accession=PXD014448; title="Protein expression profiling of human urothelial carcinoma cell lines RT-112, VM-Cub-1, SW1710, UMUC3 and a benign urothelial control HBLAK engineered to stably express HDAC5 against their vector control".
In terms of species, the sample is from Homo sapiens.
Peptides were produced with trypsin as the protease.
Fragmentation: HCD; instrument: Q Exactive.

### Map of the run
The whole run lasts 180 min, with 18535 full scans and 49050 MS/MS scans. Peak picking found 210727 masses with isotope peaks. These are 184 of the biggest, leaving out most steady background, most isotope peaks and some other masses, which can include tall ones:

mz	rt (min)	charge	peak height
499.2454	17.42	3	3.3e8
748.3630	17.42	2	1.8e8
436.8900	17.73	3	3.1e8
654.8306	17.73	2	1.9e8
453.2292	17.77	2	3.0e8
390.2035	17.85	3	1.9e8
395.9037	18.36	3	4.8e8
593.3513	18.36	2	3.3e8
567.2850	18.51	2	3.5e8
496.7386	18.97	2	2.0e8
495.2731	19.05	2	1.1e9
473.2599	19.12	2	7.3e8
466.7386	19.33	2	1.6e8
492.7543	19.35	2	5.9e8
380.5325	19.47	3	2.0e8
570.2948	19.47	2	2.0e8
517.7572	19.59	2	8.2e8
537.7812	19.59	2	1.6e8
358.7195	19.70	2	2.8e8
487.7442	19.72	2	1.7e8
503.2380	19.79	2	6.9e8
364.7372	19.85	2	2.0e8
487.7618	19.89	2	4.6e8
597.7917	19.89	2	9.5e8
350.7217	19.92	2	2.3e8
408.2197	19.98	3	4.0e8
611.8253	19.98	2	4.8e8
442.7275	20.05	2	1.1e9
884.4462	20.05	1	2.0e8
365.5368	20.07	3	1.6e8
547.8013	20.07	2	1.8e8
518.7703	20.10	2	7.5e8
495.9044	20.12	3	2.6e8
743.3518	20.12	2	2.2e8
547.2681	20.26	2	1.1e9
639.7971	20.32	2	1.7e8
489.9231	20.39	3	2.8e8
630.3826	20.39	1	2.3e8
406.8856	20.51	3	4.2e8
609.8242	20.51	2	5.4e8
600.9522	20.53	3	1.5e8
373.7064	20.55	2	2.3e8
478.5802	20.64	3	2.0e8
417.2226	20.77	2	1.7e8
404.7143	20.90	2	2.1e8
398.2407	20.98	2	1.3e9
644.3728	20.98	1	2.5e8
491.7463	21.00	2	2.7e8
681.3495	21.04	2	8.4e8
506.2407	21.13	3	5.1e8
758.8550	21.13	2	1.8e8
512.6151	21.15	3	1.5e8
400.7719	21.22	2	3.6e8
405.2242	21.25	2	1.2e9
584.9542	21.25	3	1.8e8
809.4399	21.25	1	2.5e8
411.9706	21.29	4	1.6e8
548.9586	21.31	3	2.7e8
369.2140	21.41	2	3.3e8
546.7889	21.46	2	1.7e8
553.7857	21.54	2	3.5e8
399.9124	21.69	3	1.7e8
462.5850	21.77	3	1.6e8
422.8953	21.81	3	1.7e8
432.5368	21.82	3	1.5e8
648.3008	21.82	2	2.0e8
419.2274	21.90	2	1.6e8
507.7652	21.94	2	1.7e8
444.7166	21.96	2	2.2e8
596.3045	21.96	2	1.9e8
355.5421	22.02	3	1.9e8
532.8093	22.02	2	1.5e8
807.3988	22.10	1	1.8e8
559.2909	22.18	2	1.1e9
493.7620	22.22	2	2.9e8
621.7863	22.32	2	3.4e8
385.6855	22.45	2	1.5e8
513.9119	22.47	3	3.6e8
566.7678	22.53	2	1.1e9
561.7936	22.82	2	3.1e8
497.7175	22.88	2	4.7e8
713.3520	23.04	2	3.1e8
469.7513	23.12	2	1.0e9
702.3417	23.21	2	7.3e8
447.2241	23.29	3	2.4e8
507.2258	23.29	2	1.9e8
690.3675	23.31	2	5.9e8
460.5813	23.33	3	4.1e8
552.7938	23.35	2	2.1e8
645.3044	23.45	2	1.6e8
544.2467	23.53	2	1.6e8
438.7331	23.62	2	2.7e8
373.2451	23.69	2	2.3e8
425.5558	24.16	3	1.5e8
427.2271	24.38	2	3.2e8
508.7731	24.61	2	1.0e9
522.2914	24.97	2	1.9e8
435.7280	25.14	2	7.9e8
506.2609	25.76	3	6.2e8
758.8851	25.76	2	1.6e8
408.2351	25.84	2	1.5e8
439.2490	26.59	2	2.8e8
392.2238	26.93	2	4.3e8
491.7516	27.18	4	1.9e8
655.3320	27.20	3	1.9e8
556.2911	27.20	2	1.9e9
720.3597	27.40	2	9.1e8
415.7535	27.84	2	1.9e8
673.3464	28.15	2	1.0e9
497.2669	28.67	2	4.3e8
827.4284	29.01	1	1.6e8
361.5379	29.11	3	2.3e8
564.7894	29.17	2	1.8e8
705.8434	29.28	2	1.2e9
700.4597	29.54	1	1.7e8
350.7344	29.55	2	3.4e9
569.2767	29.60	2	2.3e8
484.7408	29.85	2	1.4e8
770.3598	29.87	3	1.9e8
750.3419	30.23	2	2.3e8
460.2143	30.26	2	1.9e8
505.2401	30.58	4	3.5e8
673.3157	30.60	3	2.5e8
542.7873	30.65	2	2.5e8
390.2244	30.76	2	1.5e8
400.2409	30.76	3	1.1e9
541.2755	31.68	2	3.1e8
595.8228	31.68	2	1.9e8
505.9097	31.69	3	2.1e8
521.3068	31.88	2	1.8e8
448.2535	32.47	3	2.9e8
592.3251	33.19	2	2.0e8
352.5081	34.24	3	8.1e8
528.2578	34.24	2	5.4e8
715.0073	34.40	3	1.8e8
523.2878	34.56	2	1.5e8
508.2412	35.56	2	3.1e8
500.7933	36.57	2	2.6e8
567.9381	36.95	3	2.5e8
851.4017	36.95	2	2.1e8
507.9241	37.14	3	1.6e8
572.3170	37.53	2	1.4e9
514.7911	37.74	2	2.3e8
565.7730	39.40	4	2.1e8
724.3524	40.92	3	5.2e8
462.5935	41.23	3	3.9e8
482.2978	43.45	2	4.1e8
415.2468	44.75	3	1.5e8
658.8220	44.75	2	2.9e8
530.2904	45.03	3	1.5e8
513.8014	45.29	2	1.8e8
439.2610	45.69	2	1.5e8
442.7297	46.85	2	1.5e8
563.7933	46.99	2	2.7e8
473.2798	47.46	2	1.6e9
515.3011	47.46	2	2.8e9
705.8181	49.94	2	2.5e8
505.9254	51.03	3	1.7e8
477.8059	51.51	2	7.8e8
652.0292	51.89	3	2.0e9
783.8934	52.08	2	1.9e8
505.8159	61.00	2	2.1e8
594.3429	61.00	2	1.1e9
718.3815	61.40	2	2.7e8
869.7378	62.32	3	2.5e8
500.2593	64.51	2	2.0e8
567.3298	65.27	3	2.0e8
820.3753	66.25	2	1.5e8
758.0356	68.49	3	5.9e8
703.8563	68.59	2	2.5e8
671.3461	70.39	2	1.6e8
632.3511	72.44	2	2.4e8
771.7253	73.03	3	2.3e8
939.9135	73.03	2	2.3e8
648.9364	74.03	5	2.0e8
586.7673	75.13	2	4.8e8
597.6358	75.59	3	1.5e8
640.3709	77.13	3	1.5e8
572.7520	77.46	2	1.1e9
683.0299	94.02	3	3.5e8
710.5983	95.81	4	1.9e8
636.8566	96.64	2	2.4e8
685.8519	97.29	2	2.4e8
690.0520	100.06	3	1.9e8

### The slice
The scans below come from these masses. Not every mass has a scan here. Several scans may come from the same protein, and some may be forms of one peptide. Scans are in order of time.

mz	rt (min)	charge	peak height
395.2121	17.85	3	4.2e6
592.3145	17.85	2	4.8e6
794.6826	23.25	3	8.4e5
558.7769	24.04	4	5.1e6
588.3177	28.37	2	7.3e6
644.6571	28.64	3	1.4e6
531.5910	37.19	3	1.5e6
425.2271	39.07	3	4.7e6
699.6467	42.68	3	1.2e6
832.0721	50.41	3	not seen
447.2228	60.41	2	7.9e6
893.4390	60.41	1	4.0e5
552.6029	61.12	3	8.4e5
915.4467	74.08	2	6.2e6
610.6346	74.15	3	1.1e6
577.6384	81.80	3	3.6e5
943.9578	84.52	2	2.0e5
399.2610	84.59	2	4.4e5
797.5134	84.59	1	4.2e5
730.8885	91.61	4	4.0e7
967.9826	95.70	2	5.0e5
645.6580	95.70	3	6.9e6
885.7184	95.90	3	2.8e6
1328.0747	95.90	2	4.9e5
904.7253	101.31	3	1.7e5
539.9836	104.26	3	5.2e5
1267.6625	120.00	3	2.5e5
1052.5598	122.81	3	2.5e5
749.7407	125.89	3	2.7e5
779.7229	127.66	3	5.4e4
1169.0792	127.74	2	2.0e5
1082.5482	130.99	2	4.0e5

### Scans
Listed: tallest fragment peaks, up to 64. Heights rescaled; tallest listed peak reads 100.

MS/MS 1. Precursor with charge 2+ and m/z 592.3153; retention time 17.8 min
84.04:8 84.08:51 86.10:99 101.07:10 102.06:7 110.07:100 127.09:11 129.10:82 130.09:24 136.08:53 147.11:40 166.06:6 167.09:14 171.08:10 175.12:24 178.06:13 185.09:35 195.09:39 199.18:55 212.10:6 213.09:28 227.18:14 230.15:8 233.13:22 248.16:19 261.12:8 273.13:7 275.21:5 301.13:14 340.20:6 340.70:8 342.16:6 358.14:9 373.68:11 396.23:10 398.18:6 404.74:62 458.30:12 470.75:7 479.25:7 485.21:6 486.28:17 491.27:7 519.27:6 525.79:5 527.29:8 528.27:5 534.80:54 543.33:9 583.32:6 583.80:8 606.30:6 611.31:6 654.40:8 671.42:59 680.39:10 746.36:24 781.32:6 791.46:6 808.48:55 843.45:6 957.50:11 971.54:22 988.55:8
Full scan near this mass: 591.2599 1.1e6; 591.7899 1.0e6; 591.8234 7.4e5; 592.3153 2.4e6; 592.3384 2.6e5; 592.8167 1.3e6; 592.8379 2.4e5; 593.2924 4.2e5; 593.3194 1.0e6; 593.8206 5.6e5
Assigned peaks: 110.07 Imm-H | 86.10 Imm-L/I | 129.10 y1-H2O | 404.74 y7++ | 671.42 y6 | 808.48 y7 | 534.80 y9++ | 136.08 Imm-Y | 84.08 Imm-K-NH3 | 147.11 y1 | 195.09 internal HG | 185.09 a2 | 213.09 b2 | 130.09 y1-NH3 | 233.13 internal PY-CO | 971.54 y8 | 248.16 y2 | 301.13 internal YH | 167.09 internal HG-CO | 458.30 y4 | 396.23 y7-NH3++ | 358.14 b3-H2O | 261.12 internal PY | 583.80 p-NH3++ | 654.40 y6-NH3 | 230.15 y2-H2O | 273.13 internal YH-CO | 398.18 internal PYH | 611.31 internal PYHGR | 791.46 y7-NH3 | 525.79 y9-H2O++
Match: DPYHGRPLTK
ID confidence: 99%
Protein: Procollagen galactosyltransferase 1 (COLGALT1, Q8NBJ5)

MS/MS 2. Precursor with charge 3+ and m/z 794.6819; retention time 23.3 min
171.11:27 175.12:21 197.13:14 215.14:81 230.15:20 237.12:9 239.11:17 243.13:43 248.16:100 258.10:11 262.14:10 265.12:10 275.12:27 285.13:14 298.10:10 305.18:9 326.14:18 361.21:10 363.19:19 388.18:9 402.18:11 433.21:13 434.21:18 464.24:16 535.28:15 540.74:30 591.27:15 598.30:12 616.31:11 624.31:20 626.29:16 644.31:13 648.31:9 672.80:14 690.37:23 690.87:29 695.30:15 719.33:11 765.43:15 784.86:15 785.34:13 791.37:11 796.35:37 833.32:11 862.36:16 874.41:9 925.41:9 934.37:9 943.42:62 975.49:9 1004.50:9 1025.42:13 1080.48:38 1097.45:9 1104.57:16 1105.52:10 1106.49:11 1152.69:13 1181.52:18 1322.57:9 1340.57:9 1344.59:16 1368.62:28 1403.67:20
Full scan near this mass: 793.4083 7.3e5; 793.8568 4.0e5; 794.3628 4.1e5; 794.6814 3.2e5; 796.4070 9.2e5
Assigned peaks: 1368.62 y13 | 171.11 b2 | 175.12 y1 | 862.36 y9 | 1025.42 y10 | 1106.49 y21++ | 1097.45 y21-H2O++
Match: AVTGSTEAC[+57.0215]HPFVYGGC[+57.0215]GGNANR
ID confidence: 60%
Protein: Collagen alpha-1(VII) chain (COL7A1, Q02388), if the peptide is right
Probably mixed in: EIYTHFTC[+57.0215]ATDTK/2 at m/z 793.86, with 243.13 b2 | 248.16 y2 | 363.19 y3 | 464.24 y4 | 535.28 y5 | 791.37 b6 | 796.35 y7 | 943.42 y8 | 1080.48 y9 | 1181.52 y10 | 1344.59 y11

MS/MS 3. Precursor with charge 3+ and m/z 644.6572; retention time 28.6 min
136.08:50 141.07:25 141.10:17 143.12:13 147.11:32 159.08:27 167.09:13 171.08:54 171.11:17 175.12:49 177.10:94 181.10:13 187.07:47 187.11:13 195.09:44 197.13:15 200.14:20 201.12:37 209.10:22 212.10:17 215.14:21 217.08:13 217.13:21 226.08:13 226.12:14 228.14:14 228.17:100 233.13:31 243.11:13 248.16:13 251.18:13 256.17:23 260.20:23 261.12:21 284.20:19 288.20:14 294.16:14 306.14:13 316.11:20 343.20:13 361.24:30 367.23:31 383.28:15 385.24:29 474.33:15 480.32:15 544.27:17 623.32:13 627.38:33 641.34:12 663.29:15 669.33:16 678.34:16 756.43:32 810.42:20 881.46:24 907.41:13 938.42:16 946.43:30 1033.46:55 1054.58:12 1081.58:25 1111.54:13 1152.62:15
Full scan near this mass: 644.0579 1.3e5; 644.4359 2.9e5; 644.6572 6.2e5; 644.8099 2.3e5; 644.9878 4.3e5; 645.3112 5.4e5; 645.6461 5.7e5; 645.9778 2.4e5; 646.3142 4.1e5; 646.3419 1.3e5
Assigned peaks: 175.12 y1 | 195.09 b2 | 881.46 y7 | 810.42 y6 | 938.42 b9 | 294.16 b3 | 288.20 y2 | 167.09 a2 | 623.32 b6
Match: GHVSELEADLAEQQHLR
ID confidence: 90%
Protein: Huntingtin-interacting protein 1 (HIP1, O00291)

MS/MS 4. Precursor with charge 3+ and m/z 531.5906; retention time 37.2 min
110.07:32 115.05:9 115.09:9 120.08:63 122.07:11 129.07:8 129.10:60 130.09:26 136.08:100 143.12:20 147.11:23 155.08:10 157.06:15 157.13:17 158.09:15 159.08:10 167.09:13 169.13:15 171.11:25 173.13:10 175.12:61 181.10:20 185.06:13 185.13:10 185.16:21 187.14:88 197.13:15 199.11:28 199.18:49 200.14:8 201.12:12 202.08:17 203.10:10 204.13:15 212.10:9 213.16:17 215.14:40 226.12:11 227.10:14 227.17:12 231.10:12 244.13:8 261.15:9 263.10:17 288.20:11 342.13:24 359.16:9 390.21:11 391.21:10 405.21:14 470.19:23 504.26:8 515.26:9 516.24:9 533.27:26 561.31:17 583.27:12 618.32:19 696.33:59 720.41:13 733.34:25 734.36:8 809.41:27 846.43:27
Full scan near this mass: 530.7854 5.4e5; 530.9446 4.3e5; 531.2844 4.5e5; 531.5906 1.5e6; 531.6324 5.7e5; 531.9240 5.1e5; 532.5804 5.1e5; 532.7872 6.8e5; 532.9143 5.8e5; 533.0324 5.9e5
Assigned peaks: 136.08 Imm-Y | 175.12 y1 | 696.33 y5 | 809.41 y6 | 533.27 y4 | 342.13 internal PED | 470.19 internal PEDQ | 202.08 b2 | 158.09 y1-NH3 | 405.21 y3 | 185.06 b2-NH3 | 583.27 internal PEDQI | 516.24 y4-NH3 | 359.16 internal QTE | 515.26 y4-H2O
Match: SNPEDQILYQTER
ID confidence: 99%
Protein: Malectin (MLEC, Q14165)

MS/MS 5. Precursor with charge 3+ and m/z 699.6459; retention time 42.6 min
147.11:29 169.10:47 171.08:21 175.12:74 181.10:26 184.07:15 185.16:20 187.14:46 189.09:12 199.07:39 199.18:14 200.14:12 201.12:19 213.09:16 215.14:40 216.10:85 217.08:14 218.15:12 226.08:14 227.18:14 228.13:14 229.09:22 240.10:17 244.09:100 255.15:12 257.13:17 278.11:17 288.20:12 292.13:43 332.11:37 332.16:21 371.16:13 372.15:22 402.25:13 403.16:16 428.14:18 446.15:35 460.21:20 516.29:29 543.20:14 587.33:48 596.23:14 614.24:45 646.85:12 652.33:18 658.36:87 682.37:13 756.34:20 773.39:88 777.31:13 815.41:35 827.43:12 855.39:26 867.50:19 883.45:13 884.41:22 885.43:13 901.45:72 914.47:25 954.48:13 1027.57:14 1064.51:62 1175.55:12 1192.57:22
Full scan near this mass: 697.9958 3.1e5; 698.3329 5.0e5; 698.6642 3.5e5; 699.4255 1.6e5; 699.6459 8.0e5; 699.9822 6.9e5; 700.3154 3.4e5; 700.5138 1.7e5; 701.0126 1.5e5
Assigned peaks: 244.09 b2 | 773.39 y7 | 658.36 y6 | 216.10 a2 | 175.12 y1 | 901.45 y8 | 1064.51 y9 | 587.33 y5 | 169.10 internal PA | 614.24 b6 | 292.13 internal YQ | 199.07 internal ES-H2O | 332.11 internal ESD | 446.15 b4 | 516.29 y4 | 372.15 internal DAAN | 1192.57 y10 | 229.09 internal NN | 332.16 internal PAY | 428.14 b4-H2O | 257.13 internal QQ | 213.09 internal DP | 543.20 b5 | 228.13 internal NL | 217.08 internal ES | 226.08 b2-H2O | 596.23 b6-H2O | 777.31 b7 | 402.25 y3 | 371.16 internal SDPA | 1175.55 y10-NH3 | 189.09 internal ES-CO | 200.14 internal NL-CO | 288.20 y2
Match: [+57.0215]-GESDPAYQQYQDAANNLR
ID confidence: 70%
Protein: Protein disulfide-isomerase A4 (PDIA4, P13667), if the peptide is right

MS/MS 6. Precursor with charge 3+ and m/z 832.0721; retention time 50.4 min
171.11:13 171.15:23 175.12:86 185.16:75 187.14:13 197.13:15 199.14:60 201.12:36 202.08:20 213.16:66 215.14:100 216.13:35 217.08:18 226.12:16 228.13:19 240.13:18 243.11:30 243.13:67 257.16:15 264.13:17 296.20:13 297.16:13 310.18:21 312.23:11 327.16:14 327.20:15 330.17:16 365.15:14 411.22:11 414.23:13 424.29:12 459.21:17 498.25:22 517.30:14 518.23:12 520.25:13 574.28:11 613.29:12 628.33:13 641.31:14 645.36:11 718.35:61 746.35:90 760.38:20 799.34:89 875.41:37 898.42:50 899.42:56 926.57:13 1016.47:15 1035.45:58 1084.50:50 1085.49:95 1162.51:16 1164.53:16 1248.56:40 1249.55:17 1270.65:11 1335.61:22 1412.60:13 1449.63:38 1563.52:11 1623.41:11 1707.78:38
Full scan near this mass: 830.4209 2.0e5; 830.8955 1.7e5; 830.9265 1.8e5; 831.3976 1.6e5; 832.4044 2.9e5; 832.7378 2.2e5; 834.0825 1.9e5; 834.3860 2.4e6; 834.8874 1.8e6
Assigned peaks: 215.14 a2 | 243.13 b2 | 1035.45 y8 | 1707.78 y14 | 875.41 y7 | 760.38 y6 | 1249.55 y10 | 459.21 b4 | 330.17 b3 | 257.16 y2-H2O | 517.30 y4 | 641.31 b6-H2O | 1412.60 y11 | 296.20 internal PVV | 628.33 y5-NH3 | 518.23 y8++ | 424.29 internal KPVV | 645.36 y5
Match: IESELSKPVVYDVC[+57.0215]DDQEIQK
ID confidence: 99%
Protein: Nesprin-2 (SYNE2, Q8WXH0)
Probably mixed in: VLNSYWVGEDSTYK/2 at m/z 830.89, with 213.16 b2 | 310.18 y2 | 327.20 b3 | 411.22 y3 | 498.25 y4 | 613.29 y5 | 799.34 y7 | 898.42 y8 | 1084.50 y9

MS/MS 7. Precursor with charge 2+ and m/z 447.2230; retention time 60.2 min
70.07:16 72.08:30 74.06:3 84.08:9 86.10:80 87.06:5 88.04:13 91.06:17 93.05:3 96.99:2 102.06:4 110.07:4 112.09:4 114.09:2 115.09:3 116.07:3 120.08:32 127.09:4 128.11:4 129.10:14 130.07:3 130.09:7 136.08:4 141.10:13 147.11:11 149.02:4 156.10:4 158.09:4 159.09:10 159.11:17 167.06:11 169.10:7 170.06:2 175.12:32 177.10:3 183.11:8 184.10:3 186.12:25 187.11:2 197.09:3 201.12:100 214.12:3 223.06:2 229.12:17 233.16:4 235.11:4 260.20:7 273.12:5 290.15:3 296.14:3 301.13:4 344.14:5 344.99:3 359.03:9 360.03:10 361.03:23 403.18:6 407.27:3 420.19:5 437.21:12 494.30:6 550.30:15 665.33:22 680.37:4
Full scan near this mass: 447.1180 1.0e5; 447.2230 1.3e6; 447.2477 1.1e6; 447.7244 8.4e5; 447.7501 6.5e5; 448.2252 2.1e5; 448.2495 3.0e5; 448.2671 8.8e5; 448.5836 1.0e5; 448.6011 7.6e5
Assigned peaks: 201.12 a2 | 86.10 Imm-L/I | 120.08 Imm-F | 175.12 y1 | 665.33 y5 | 229.12 b2 | 550.30 y4 | 88.04 a1 | 437.21 y3 | 420.19 y3-NH3 | 344.14 b3 | 273.12 y2-NH3 | 112.09 Imm-R-NH3 | 158.09 y1-NH3 | 290.15 y2
Match: DLDIFDR
ID confidence: 99%
Protein: Malectin (MLEC, Q14165)

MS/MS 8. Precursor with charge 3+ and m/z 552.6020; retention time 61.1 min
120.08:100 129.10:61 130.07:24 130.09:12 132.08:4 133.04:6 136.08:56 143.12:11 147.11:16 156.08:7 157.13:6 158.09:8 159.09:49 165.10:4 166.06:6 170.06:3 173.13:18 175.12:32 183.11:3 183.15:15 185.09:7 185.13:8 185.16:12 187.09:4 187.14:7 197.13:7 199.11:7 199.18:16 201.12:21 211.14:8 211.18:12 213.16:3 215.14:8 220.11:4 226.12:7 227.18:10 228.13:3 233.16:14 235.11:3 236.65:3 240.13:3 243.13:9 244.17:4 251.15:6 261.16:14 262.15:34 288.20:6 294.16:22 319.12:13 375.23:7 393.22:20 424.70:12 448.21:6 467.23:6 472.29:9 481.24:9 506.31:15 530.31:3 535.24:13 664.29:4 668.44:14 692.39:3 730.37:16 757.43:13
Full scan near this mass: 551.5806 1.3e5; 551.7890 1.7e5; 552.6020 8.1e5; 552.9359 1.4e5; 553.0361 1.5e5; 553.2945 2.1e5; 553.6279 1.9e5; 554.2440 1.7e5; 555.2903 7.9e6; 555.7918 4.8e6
Assigned peaks: 129.10 a1 | 159.09 Imm-W | 262.15 y2 | 175.12 y1 | 294.16 b2 | 393.22 b3 | 506.31 b4 | 535.24 y5 | 158.09 y1-NH3 | 448.21 y4 | 664.29 y6 | 692.39 b5
Match: [+57.0215]-VHVLWWNESADSR
ID confidence: 70%
Protein: Protein NipSnap homolog 3A (NIPSNAP3A, Q9UFN0) (or a close relative), if the peptide is right

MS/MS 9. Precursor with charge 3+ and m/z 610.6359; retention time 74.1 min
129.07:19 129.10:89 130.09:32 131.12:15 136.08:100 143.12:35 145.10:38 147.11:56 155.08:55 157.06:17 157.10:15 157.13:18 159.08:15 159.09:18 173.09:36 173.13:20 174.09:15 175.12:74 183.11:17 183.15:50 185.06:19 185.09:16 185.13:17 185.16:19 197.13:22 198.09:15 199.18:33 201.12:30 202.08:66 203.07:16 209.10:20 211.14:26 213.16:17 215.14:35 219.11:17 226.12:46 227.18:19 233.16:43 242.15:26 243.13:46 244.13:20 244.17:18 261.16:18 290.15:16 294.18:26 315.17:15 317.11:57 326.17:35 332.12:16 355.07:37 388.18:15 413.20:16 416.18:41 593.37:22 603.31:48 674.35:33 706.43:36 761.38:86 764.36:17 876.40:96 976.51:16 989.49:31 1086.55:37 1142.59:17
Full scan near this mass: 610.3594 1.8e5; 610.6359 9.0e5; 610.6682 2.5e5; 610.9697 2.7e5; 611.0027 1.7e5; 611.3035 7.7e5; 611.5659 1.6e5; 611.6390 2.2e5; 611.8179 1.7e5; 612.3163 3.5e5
Assigned peaks: 876.40 y8 | 761.38 y7 | 202.08 b2 | 317.11 b3 | 603.31 y5 | 243.13 y2-H2O | 416.18 b4 | 1086.55 y10 | 326.17 internal PLD | 674.35 y6 | 989.49 y9 | 185.06 b2-NH3 | 413.20 internal SPLD | 388.18 a4 | 174.09 a2
Match: NSDVLQSPLDSAARDEL
ID confidence: 99%
Protein: Procollagen galactosyltransferase 1 (COLGALT1, Q8NBJ5)

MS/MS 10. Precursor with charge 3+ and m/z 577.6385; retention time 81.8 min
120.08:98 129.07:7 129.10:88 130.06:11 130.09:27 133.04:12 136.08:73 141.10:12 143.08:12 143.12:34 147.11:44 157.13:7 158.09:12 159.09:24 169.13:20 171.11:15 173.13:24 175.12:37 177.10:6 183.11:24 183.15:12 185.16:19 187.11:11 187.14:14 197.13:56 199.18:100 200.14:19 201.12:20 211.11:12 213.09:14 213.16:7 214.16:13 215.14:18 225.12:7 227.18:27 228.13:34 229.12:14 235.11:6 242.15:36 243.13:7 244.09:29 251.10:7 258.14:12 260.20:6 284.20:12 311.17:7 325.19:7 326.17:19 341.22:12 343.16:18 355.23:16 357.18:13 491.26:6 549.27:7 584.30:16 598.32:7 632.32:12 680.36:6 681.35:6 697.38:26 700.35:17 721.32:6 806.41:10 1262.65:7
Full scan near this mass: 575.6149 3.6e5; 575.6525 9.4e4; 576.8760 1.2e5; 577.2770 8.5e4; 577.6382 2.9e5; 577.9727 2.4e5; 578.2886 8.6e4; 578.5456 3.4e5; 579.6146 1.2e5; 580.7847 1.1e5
Assigned peaks: 129.10 y1-H2O | 147.11 y1 | 242.15 b3 | 130.09 y1-NH3 | 697.38 b7 | 214.16 a3 | 133.04 Imm-C(cam) | 143.08 b2 | 258.14 y2-H2O | 806.41 y6 | 549.27 y4 | 1262.65 y10 | 681.35 y11++ | 680.36 b7-NH3
Match: AAVQVLDDIEKC[+57.0215]LEK
ID confidence: 99%
Protein: Methylmalonyl-CoA mutase, mitochondrial (MMUT, P22033)

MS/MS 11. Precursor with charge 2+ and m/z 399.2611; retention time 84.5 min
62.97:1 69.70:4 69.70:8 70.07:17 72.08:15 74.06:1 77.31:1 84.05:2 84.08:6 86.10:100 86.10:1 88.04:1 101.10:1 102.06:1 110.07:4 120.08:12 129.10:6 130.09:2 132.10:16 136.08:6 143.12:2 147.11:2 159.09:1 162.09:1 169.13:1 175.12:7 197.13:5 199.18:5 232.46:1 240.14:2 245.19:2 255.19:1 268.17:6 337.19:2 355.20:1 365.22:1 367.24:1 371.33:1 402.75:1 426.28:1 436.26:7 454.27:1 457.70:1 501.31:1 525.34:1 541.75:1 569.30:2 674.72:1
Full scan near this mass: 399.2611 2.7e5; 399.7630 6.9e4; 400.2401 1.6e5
Assigned peaks: 86.10 Imm-L/I | 70.07 Imm-P | 132.10 y1 | 72.08 Imm-V | 436.26 b5-H2O | 268.17 internal PVA | 197.13 b2 | 245.19 y2 | 355.20 internal PVAS | 367.24 b4 | 169.13 a2 | 454.27 b5
Match: VPVASVLI
ID confidence: 90%
Protein: Protein spinster homolog 1 (SPNS1, Q9H2V7) (or a close relative)

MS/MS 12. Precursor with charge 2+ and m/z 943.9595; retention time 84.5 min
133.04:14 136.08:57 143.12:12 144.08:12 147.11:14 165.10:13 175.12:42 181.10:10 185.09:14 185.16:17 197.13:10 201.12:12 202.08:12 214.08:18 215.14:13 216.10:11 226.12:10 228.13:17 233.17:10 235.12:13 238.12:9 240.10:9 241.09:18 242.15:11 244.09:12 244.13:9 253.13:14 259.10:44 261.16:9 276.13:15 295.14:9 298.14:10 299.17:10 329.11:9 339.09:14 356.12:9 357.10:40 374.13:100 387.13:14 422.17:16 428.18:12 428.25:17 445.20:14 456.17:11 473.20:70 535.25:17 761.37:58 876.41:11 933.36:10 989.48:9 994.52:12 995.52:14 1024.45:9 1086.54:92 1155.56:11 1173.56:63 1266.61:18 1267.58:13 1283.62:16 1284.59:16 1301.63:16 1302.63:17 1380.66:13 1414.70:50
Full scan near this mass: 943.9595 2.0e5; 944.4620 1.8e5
Compared with scan 9, this peptide measures about 57.02 Da heavier. Shared peaks include that scan's y7, y8, y9 and y10. Shifted by that mass: that scan's b2 to 259.10, b3 to 374.13, b4 to 473.20.
Assigned peaks: 374.13 b3 | 1086.54 y10 | 473.20 b4 | 1173.56 y11 | 761.37 y7 | 1414.70 y13 | 259.10 b2 | 357.10 b3-NH3 | 1266.61 b12-H2O | 241.09 b2-H2O | 1302.63 y12 iso1 | 1284.59 b12 | 1301.63 y12 | 1283.62 y12-H2O | 185.09 internal SP | 445.20 a4 | 1267.58 b12-NH3 | 144.08 a1 | 1155.56 y11-H2O | 216.10 internal QS | 456.17 b4-NH3 | 242.15 internal LQ | 876.41 y8 | 356.12 b3-H2O | 989.48 y9
Match: [+57.0215]-NSDVLQSPLDSAARDEL
ID confidence: 65%
Protein: Procollagen galactosyltransferase 1 (COLGALT1, Q8NBJ5), if the peptide is right

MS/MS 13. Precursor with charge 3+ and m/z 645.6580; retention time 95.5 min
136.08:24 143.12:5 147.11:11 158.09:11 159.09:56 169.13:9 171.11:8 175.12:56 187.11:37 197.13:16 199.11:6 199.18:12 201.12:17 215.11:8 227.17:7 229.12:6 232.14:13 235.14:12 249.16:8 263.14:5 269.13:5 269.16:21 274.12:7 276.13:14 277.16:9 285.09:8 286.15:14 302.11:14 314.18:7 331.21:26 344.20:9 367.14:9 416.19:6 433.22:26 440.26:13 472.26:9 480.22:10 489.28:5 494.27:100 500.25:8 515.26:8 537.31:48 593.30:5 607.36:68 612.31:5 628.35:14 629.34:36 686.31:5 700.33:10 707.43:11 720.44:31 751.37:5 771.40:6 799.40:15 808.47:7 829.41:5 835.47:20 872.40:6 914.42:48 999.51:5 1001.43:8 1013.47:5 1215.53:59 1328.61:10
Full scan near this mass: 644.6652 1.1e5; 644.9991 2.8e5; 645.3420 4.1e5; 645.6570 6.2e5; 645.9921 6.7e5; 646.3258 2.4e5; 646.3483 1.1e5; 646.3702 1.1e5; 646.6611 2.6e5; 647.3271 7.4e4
Assigned peaks: 494.27 y4 | 607.36 y5 | 1215.53 b10 | 175.12 y1 | 159.09 Imm-W | 914.42 b8 | 187.11 a2 | 720.44 y6 | 331.21 y3 | 136.08 Imm-Y | 835.47 y7 | 201.12 internal VE-CO | 799.40 b7 | 302.11 internal DW | 286.15 internal ER | 232.14 y2 | 199.18 internal LI-CO | 235.14 internal YV-CO | 158.09 y1-NH3 | 1328.61 b11 | 277.16 internal IY | 249.16 internal IY-CO | 215.11 y2-NH3 | 171.11 internal GL | 500.25 b4 | 227.17 internal LI | 274.12 internal DW-CO | 314.18 y3-NH3 | 771.40 a7 | 229.12 internal VE | 143.12 internal GL-CO | 686.31 b6 | 263.14 internal YV
Match: DVEREGLDWDLIYVGR
ID confidence: 99%
Protein: Procollagen galactosyltransferase 1 (COLGALT1, Q8NBJ5)
Probably mixed in: DNHLLGTFDLTGIPPAPR/3 at m/z 645.34, with 367.14 b3 | 440.26 y4 | 480.22 b4 | 537.31 y5 | 593.30 b5 | 751.37 b7 | 808.47 y8 | 1013.47 b9

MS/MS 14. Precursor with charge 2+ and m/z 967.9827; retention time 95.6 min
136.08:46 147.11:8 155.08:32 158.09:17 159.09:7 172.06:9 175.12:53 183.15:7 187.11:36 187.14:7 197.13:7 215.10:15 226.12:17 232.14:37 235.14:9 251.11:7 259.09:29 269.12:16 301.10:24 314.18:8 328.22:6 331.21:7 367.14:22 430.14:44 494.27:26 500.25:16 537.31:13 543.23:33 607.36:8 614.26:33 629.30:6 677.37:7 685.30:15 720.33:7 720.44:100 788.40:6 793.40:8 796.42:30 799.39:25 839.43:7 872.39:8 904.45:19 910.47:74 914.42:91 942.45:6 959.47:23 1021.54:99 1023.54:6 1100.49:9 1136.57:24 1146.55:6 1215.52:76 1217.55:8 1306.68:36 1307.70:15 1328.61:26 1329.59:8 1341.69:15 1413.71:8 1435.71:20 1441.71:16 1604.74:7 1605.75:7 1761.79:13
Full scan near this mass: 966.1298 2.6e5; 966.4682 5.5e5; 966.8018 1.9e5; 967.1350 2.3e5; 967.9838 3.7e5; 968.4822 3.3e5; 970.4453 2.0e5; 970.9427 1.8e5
Same neutral mass as scan 13, at another charge and at about the same time. Shared peaks include that scan's b10, b11, y1, y2, y3, y4, y5 and y6.
Assigned peaks: 720.44 y6 | 1021.54 y8 | 914.42 b8 | 1215.52 b10 | 910.47 y15++ | 175.12 y1 | 136.08 Imm-Y | 232.14 y2 | 187.11 a2 | 1306.68 y11 | 796.42 y13++ | 494.27 y4 | 1328.61 b11 | 799.39 b7 | 1136.57 y9 | 959.47 p-NH3++ | 1435.71 y12 | 158.09 y1-NH3 | 1441.71 b12 | 500.25 b4 | 215.10 b2 | 1100.49 b9 | 314.18 y3-NH3 | 607.36 y5 | 159.09 Imm-W | 1605.75 b13 iso1 | 331.21 y3 | 1604.74 b13 | 629.30 b5
Match: DVEREGLDWDLIYVGR
ID confidence: 99%
Protein: Procollagen galactosyltransferase 1 (COLGALT1, Q8NBJ5)

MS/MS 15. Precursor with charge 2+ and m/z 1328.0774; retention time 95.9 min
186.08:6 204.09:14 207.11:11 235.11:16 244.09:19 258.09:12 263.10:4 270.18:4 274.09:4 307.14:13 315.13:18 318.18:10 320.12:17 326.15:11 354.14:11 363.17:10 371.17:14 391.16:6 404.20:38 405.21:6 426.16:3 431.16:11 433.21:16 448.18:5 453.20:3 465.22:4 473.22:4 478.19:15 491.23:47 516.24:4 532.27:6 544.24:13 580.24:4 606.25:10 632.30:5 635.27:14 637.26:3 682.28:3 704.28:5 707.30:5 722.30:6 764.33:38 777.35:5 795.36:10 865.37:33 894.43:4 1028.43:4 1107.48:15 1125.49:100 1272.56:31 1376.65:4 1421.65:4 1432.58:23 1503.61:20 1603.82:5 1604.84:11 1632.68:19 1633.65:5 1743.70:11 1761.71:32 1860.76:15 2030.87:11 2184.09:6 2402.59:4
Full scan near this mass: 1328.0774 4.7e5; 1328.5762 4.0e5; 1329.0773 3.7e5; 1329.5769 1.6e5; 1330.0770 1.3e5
Assigned peaks: 1125.49 y10 | 491.23 y4 | 764.33 y7 | 404.20 y3 | 865.37 y8 | 1761.71 y15 | 1272.56 y11 | 1432.58 y12 | 1503.61 y13 | 244.09 internal QD | 1632.68 y14 | 315.13 internal AQD | 320.12 internal DFG | 433.21 internal DFGL | 235.11 b2 | 1860.76 y16 | 1107.48 y10-H2O | 478.19 b4 | 635.27 internal PYTGTD | 307.14 y2 | 258.09 internal PC[+57.0215] | 2030.87 y18 | 1743.70 y15-H2O | 207.11 a2 | 606.25 y5 | 318.18 internal FGL | 363.17 b3 | 795.36 b7 | 391.16 internal QDF | 777.35 b7-H2O | 448.18 internal QDFG | 707.30 y6 | 1028.43 y9 | 263.10 internal DF | 473.22 y4-H2O | 894.43 b8 | 270.18 internal GLV | 682.28 b6
Match: YAQDFGLVEEAC[+57.0215]FPYTGTDSPC[+57.0215]K
ID confidence: 99%
Protein: Dipeptidyl peptidase 1 (CTSC, P53634)

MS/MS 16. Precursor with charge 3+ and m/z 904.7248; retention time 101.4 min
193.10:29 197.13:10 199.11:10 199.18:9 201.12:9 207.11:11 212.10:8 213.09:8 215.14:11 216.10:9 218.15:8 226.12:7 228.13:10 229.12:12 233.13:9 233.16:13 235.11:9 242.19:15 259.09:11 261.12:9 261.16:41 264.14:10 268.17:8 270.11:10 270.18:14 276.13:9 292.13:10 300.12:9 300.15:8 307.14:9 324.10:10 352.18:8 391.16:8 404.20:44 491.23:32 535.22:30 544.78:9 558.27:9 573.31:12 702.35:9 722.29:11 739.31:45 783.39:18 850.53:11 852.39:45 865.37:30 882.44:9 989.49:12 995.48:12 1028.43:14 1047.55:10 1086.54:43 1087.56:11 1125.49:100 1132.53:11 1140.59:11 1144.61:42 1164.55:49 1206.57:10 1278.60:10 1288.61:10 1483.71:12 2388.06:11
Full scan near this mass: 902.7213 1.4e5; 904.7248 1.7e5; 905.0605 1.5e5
Assigned peaks: 1125.49 y10 | 739.31 b6 | 852.39 b7 | 404.20 y3 | 491.23 y4 | 535.22 b4 | 865.37 y8 | 193.10 a1 | 1028.43 y9 | 270.18 internal GLV | 264.14 a2 | 292.13 b2 | 307.14 y2 | 300.12 internal DSP | 391.16 internal QDF
Match: [+57.0215]-YAQDFGLVEEAC[+57.0215]FPYTGTDSPC[+57.0215]K
ID confidence: 40%
Protein: Dipeptidyl peptidase 1 (CTSC, P53634), if the peptide is right

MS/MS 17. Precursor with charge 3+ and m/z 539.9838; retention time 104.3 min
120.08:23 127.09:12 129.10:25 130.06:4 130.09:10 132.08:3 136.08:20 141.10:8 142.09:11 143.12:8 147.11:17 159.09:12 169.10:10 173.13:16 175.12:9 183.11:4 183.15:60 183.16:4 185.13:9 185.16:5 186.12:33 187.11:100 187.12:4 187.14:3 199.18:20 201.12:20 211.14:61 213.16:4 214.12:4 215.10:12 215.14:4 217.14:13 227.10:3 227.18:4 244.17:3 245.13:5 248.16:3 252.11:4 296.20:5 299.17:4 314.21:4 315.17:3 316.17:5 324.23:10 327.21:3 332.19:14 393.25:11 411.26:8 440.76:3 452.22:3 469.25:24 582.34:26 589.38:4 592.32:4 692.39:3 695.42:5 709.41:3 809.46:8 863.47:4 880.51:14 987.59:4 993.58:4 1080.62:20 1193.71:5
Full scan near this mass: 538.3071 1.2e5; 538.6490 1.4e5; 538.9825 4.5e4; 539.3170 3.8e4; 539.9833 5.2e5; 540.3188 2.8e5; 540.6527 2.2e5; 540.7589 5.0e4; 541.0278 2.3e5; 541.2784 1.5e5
Assigned peaks: 187.11 a2 | 582.34 y5 | 129.10 y1-H2O | 469.25 y4 | 1080.62 y10 | 201.12 y2-NH3 | 147.11 y1 | 332.19 y3 | 880.51 y8 | 215.10 b2 | 324.23 internal PLI | 130.09 y1-NH3 | 411.26 internal PLIS | 809.46 y7 | 695.42 y6 | 296.20 internal LIS-H2O | 1193.71 y11 | 863.47 y8-NH3 | 314.21 internal LIS | 993.58 y9 | 299.17 internal LAN | 440.76 y8++ | 452.22 y4-NH3 | 692.39 b13-NH3++ | 315.17 y3-NH3
Match: DVPLISLANILHNAK
ID confidence: 99%
Protein: Tetratricopeptide repeat protein 17 (TTC17, Q96AE7)

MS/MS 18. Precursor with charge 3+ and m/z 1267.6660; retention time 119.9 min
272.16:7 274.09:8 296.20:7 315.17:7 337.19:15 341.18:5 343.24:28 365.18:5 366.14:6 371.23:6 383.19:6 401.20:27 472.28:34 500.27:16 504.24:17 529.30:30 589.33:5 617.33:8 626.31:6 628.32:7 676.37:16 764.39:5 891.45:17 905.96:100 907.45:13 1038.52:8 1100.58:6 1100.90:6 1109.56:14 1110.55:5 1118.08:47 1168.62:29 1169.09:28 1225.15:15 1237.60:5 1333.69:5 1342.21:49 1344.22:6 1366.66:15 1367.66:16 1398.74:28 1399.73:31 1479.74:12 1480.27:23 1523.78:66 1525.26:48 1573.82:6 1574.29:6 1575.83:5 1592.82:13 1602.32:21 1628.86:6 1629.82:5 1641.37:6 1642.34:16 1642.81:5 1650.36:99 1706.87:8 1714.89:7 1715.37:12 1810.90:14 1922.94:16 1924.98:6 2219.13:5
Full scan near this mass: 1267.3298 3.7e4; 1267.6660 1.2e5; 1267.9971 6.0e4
Assigned peaks: 905.96 y17++ | 1650.36 y31++ | 1523.78 y28++ | 1342.21 y25++ | 1118.08 y21++ | 472.28 a5 | 1168.62 y22++ | 343.24 a4 | 1398.74 y26++ | 401.20 internal TGLE | 1480.27 y27++ | 504.24 internal PGVSY | 500.27 b5 | 1225.15 y23++ | 1109.56 y21-NH3++ | 1592.82 y30-H2O++ | 617.33 internal PGVSYI | 628.32 y5 | 272.16 internal TGL | 1714.89 y32++ | 371.23 b4 | 1641.37 y31-H2O++ | 383.19 internal EPGV | 341.18 internal PGVS | 1333.69 y25-NH3++
Match: VTGLEPGVSYIFSLTPVLDGVRGPEASVTQTPVC[+57.0215]PR with an M+2 precursor
ID confidence: 90%
Protein: Collagen alpha-1(VII) chain (COL7A1, Q02388)

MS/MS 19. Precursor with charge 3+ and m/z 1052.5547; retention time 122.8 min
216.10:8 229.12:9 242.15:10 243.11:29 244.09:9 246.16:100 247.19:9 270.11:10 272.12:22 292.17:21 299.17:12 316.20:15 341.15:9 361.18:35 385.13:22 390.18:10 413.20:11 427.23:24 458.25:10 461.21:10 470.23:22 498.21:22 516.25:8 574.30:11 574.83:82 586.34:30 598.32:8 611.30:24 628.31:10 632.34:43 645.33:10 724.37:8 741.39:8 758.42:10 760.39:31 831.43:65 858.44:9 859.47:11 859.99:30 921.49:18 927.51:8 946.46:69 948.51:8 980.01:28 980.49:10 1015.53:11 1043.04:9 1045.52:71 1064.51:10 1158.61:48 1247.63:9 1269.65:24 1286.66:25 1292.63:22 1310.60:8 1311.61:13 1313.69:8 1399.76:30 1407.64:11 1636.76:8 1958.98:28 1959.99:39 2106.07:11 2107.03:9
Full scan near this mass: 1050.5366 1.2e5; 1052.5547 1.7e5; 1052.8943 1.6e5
Assigned peaks: 246.16 y2 | 1045.52 y10 | 946.46 y9 | 831.43 y8 | 1158.61 y11 | 361.18 y3 | 760.39 y7 | 1399.76 y13 | 243.11 internal NQ | 1286.66 y12 | 1269.65 y12-NH3 | 427.23 b4 | 292.17 internal YK | 921.49 b8 | 299.17 b3 | 574.30 b5 | 2106.07 y19 | 758.42 b7 | 645.33 b6 | 242.15 internal LQ | 628.31 b6-NH3 | 461.21 internal ANQF | 390.18 internal NQF | 244.09 internal DAG | 741.39 b7-NH3
Match: LANQFAIYKPVTDFFLQLVDAGKVDDAR with an M+1 precursor
ID confidence: 90%
Protein: Leucine-rich PPR motif-containing protein, mitochondrial (LRPPRC, P42704)

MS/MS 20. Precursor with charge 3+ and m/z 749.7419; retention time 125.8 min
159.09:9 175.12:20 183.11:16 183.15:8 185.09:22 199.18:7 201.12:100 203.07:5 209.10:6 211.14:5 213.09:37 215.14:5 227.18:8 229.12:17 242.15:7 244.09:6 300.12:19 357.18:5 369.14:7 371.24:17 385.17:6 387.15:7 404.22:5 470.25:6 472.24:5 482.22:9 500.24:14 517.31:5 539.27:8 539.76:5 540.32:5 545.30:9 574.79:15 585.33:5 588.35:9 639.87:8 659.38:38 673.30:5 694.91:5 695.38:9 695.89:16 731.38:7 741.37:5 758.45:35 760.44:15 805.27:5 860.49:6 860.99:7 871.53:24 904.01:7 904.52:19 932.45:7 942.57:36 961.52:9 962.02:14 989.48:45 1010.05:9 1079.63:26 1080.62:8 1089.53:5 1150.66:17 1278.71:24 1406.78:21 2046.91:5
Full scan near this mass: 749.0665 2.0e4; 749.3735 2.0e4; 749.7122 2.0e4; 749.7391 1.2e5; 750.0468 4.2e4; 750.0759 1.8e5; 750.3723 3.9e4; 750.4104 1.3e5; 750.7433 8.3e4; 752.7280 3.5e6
Assigned peaks: 201.12 a2 | 659.38 y6 | 213.09 internal PD | 942.57 y9 | 758.45 y7 | 1079.63 y10 | 871.53 y8 | 1278.71 y13 | 185.09 internal PD-CO | 1406.78 y14 | 175.12 y1 | 300.12 internal PDS | 1150.66 y11 | 229.12 b2 | 760.44 y15++ | 500.24 internal PDSSL | 962.02 y19++ iso1 | 588.35 y5 | 961.52 y19++ | 695.38 y14-NH3++ | 1010.05 y20++ | 227.18 internal LI | 639.87 y13++ | 183.15 internal LP-CO | 904.01 y18++ | 242.15 internal IQ | 860.99 y17++ iso1 | 387.15 internal PDSS | 199.18 internal LI-CO | 209.10 internal AH | 860.49 y17++ | 540.32 y10++ | 211.14 internal LP | 203.07 internal DS | 215.14 internal IT | 404.22 y3 | 517.31 y4
Match: DLPDSSLIQGAAHAIVAAITQR
ID confidence: 99%
Protein: Protein jagged-2 (JAG2, Q9Y219)

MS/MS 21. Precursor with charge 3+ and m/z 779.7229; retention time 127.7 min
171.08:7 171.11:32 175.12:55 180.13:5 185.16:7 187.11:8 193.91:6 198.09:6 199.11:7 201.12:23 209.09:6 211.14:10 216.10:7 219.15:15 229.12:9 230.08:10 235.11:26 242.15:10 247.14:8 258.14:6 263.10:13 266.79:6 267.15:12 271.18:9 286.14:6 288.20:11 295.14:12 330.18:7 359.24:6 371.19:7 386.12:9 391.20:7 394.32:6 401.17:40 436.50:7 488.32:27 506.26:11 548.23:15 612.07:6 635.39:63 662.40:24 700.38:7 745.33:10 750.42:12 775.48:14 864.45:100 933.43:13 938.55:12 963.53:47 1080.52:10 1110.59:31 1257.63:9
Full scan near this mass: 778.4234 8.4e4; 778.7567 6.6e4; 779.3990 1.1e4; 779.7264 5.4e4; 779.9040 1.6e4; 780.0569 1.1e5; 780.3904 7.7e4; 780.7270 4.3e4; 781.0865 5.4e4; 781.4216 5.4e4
Assigned peaks: 864.45 y7 | 635.39 y5 | 175.12 y1 | 963.53 y8 | 401.17 internal PTSD | 171.11 b2 | 1110.59 y9 | 488.32 y4 | 235.11 internal FS | 201.12 internal SI | 548.23 internal PTSDF | 263.10 internal DF | 933.43 b9 | 267.15 internal FF-CO | 750.42 y6 | 295.14 internal FF | 288.20 y2 | 1080.52 b10 | 230.08 internal ND | 271.18 y2-NH3 | 199.11 internal PT | 216.10 internal SQ | 286.14 internal PTS | 258.14 b3 | 198.09 internal SQ-H2O
Match: VASQPTSDFFFFVNDFSILR
ID confidence: 99%
Protein: Collagen alpha-1(VII) chain (COL7A1, Q02388)

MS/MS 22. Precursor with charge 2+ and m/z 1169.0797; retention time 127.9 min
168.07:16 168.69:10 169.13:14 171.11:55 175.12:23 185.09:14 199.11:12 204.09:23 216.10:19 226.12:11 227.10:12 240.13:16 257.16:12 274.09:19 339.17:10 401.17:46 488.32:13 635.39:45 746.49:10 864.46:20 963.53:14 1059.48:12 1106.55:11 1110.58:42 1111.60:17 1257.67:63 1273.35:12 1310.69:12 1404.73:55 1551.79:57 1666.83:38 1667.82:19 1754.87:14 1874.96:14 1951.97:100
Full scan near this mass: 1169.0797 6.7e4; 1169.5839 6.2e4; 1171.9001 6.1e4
The same neutral mass as scan 21, at another charge and at about the same time. Shared peaks include scan 21's b2, y1, y4, y5, y7, y8 and y9.
Assigned peaks: 1951.97 y16 | 1257.67 y10 | 1551.79 y12 | 171.11 b2 | 1404.73 y11 | 401.17 internal PTSD | 635.39 y5 | 1110.58 y9 | 1666.83 y13 | 175.12 y1 | 864.46 y7 | 216.10 internal SQ | 240.13 b3-H2O | 963.53 y8 | 488.32 y4 | 199.11 internal PT
Match: VASQPTSDFFFFVNDFSILR
ID confidence: 99%
Protein: Collagen alpha-1(VII) chain (COL7A1, Q02388)

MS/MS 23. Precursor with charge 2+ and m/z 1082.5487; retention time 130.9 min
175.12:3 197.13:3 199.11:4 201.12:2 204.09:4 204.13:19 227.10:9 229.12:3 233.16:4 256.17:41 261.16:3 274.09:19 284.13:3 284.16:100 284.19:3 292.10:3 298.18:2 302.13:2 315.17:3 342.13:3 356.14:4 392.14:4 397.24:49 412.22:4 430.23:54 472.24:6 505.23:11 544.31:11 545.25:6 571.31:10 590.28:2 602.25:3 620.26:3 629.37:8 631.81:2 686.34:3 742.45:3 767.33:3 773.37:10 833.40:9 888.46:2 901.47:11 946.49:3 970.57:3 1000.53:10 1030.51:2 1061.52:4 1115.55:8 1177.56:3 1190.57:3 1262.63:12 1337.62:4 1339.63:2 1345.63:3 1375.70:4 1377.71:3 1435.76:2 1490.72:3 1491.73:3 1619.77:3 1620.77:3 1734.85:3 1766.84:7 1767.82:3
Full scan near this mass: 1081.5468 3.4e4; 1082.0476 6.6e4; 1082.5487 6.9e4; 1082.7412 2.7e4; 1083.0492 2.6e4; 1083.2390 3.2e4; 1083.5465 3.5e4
Assigned peaks: nothing assigned
Match: not identified

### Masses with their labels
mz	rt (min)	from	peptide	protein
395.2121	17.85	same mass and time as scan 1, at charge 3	DPYHGRPLTK	COLGALT1
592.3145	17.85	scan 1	DPYHGRPLTK	COLGALT1
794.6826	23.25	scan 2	AVTGSTEAC[+57.0215]HPFVYGGC[+57.0215]GGNANR (uncertain)	COL7A1, if the peptide is right
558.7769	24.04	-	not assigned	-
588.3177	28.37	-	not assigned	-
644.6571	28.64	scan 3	GHVSELEADLAEQQHLR	HIP1
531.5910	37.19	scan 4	SNPEDQILYQTER	MLEC
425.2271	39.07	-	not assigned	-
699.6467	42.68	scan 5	[+57.0215]-GESDPAYQQYQDAANNLR (uncertain)	PDIA4, if the peptide is right
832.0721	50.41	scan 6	IESELSKPVVYDVC[+57.0215]DDQEIQK	SYNE2
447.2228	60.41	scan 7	DLDIFDR	MLEC
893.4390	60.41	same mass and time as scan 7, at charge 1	DLDIFDR	MLEC
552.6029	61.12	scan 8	[+57.0215]-VHVLWWNESADSR (uncertain)	NIPSNAP3A (or a close relative), if the peptide is right
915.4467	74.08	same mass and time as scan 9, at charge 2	NSDVLQSPLDSAARDEL	COLGALT1
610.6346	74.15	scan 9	NSDVLQSPLDSAARDEL	COLGALT1
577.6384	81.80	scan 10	AAVQVLDDIEKC[+57.0215]LEK	MMUT
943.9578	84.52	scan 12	[+57.0215]-NSDVLQSPLDSAARDEL (uncertain)	COLGALT1, if the peptide is right
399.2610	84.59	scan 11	VPVASVLI	SPNS1 (or a close relative)
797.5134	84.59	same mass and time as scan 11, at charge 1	VPVASVLI	SPNS1 (or a close relative)
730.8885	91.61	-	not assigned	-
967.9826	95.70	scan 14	DVEREGLDWDLIYVGR	COLGALT1
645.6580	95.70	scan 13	DVEREGLDWDLIYVGR	COLGALT1
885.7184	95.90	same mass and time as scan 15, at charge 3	YAQDFGLVEEAC[+57.0215]FPYTGTDSPC[+57.0215]K	CTSC
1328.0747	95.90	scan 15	YAQDFGLVEEAC[+57.0215]FPYTGTDSPC[+57.0215]K	CTSC
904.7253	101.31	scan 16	[+57.0215]-YAQDFGLVEEAC[+57.0215]FPYTGTDSPC[+57.0215]K (only a guess)	CTSC, if the peptide is right
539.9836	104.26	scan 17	DVPLISLANILHNAK	TTC17
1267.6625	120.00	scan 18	VTGLEPGVSYIFSLTPVLDGVRGPEASVTQTPVC[+57.0215]PR with an M+2 precursor	COL7A1
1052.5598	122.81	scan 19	LANQFAIYKPVTDFFLQLVDAGKVDDAR with an M+1 precursor	LRPPRC
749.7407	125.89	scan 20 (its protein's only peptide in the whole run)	DLPDSSLIQGAAHAIVAAITQR	JAG2 (rests on one peptide)
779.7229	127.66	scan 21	VASQPTSDFFFFVNDFSILR	COL7A1
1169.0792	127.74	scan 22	VASQPTSDFFFFVNDFSILR	COL7A1
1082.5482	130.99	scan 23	not assigned	-

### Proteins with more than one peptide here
- Scans 1, 9, 13 and 14: 3 peptides of Procollagen galactosyltransferase 1 (COLGALT1, Q8NBJ5). These scans cover residues 398-407, 454-469 and 606-622 of its 622 residues. Scan 12 may belong here too.
- Scans 4 and 7: 2 peptides of Malectin (MLEC, Q14165). These scans cover residues 91-103 and 152-158 of its 292 residues.
- Scans 18, 21 and 22: 2 peptides of Collagen alpha-1(VII) chain (COL7A1, Q02388). These scans cover residues 186-205 and 1015-1050 of its 2944 residues. Scan 2 may belong here too.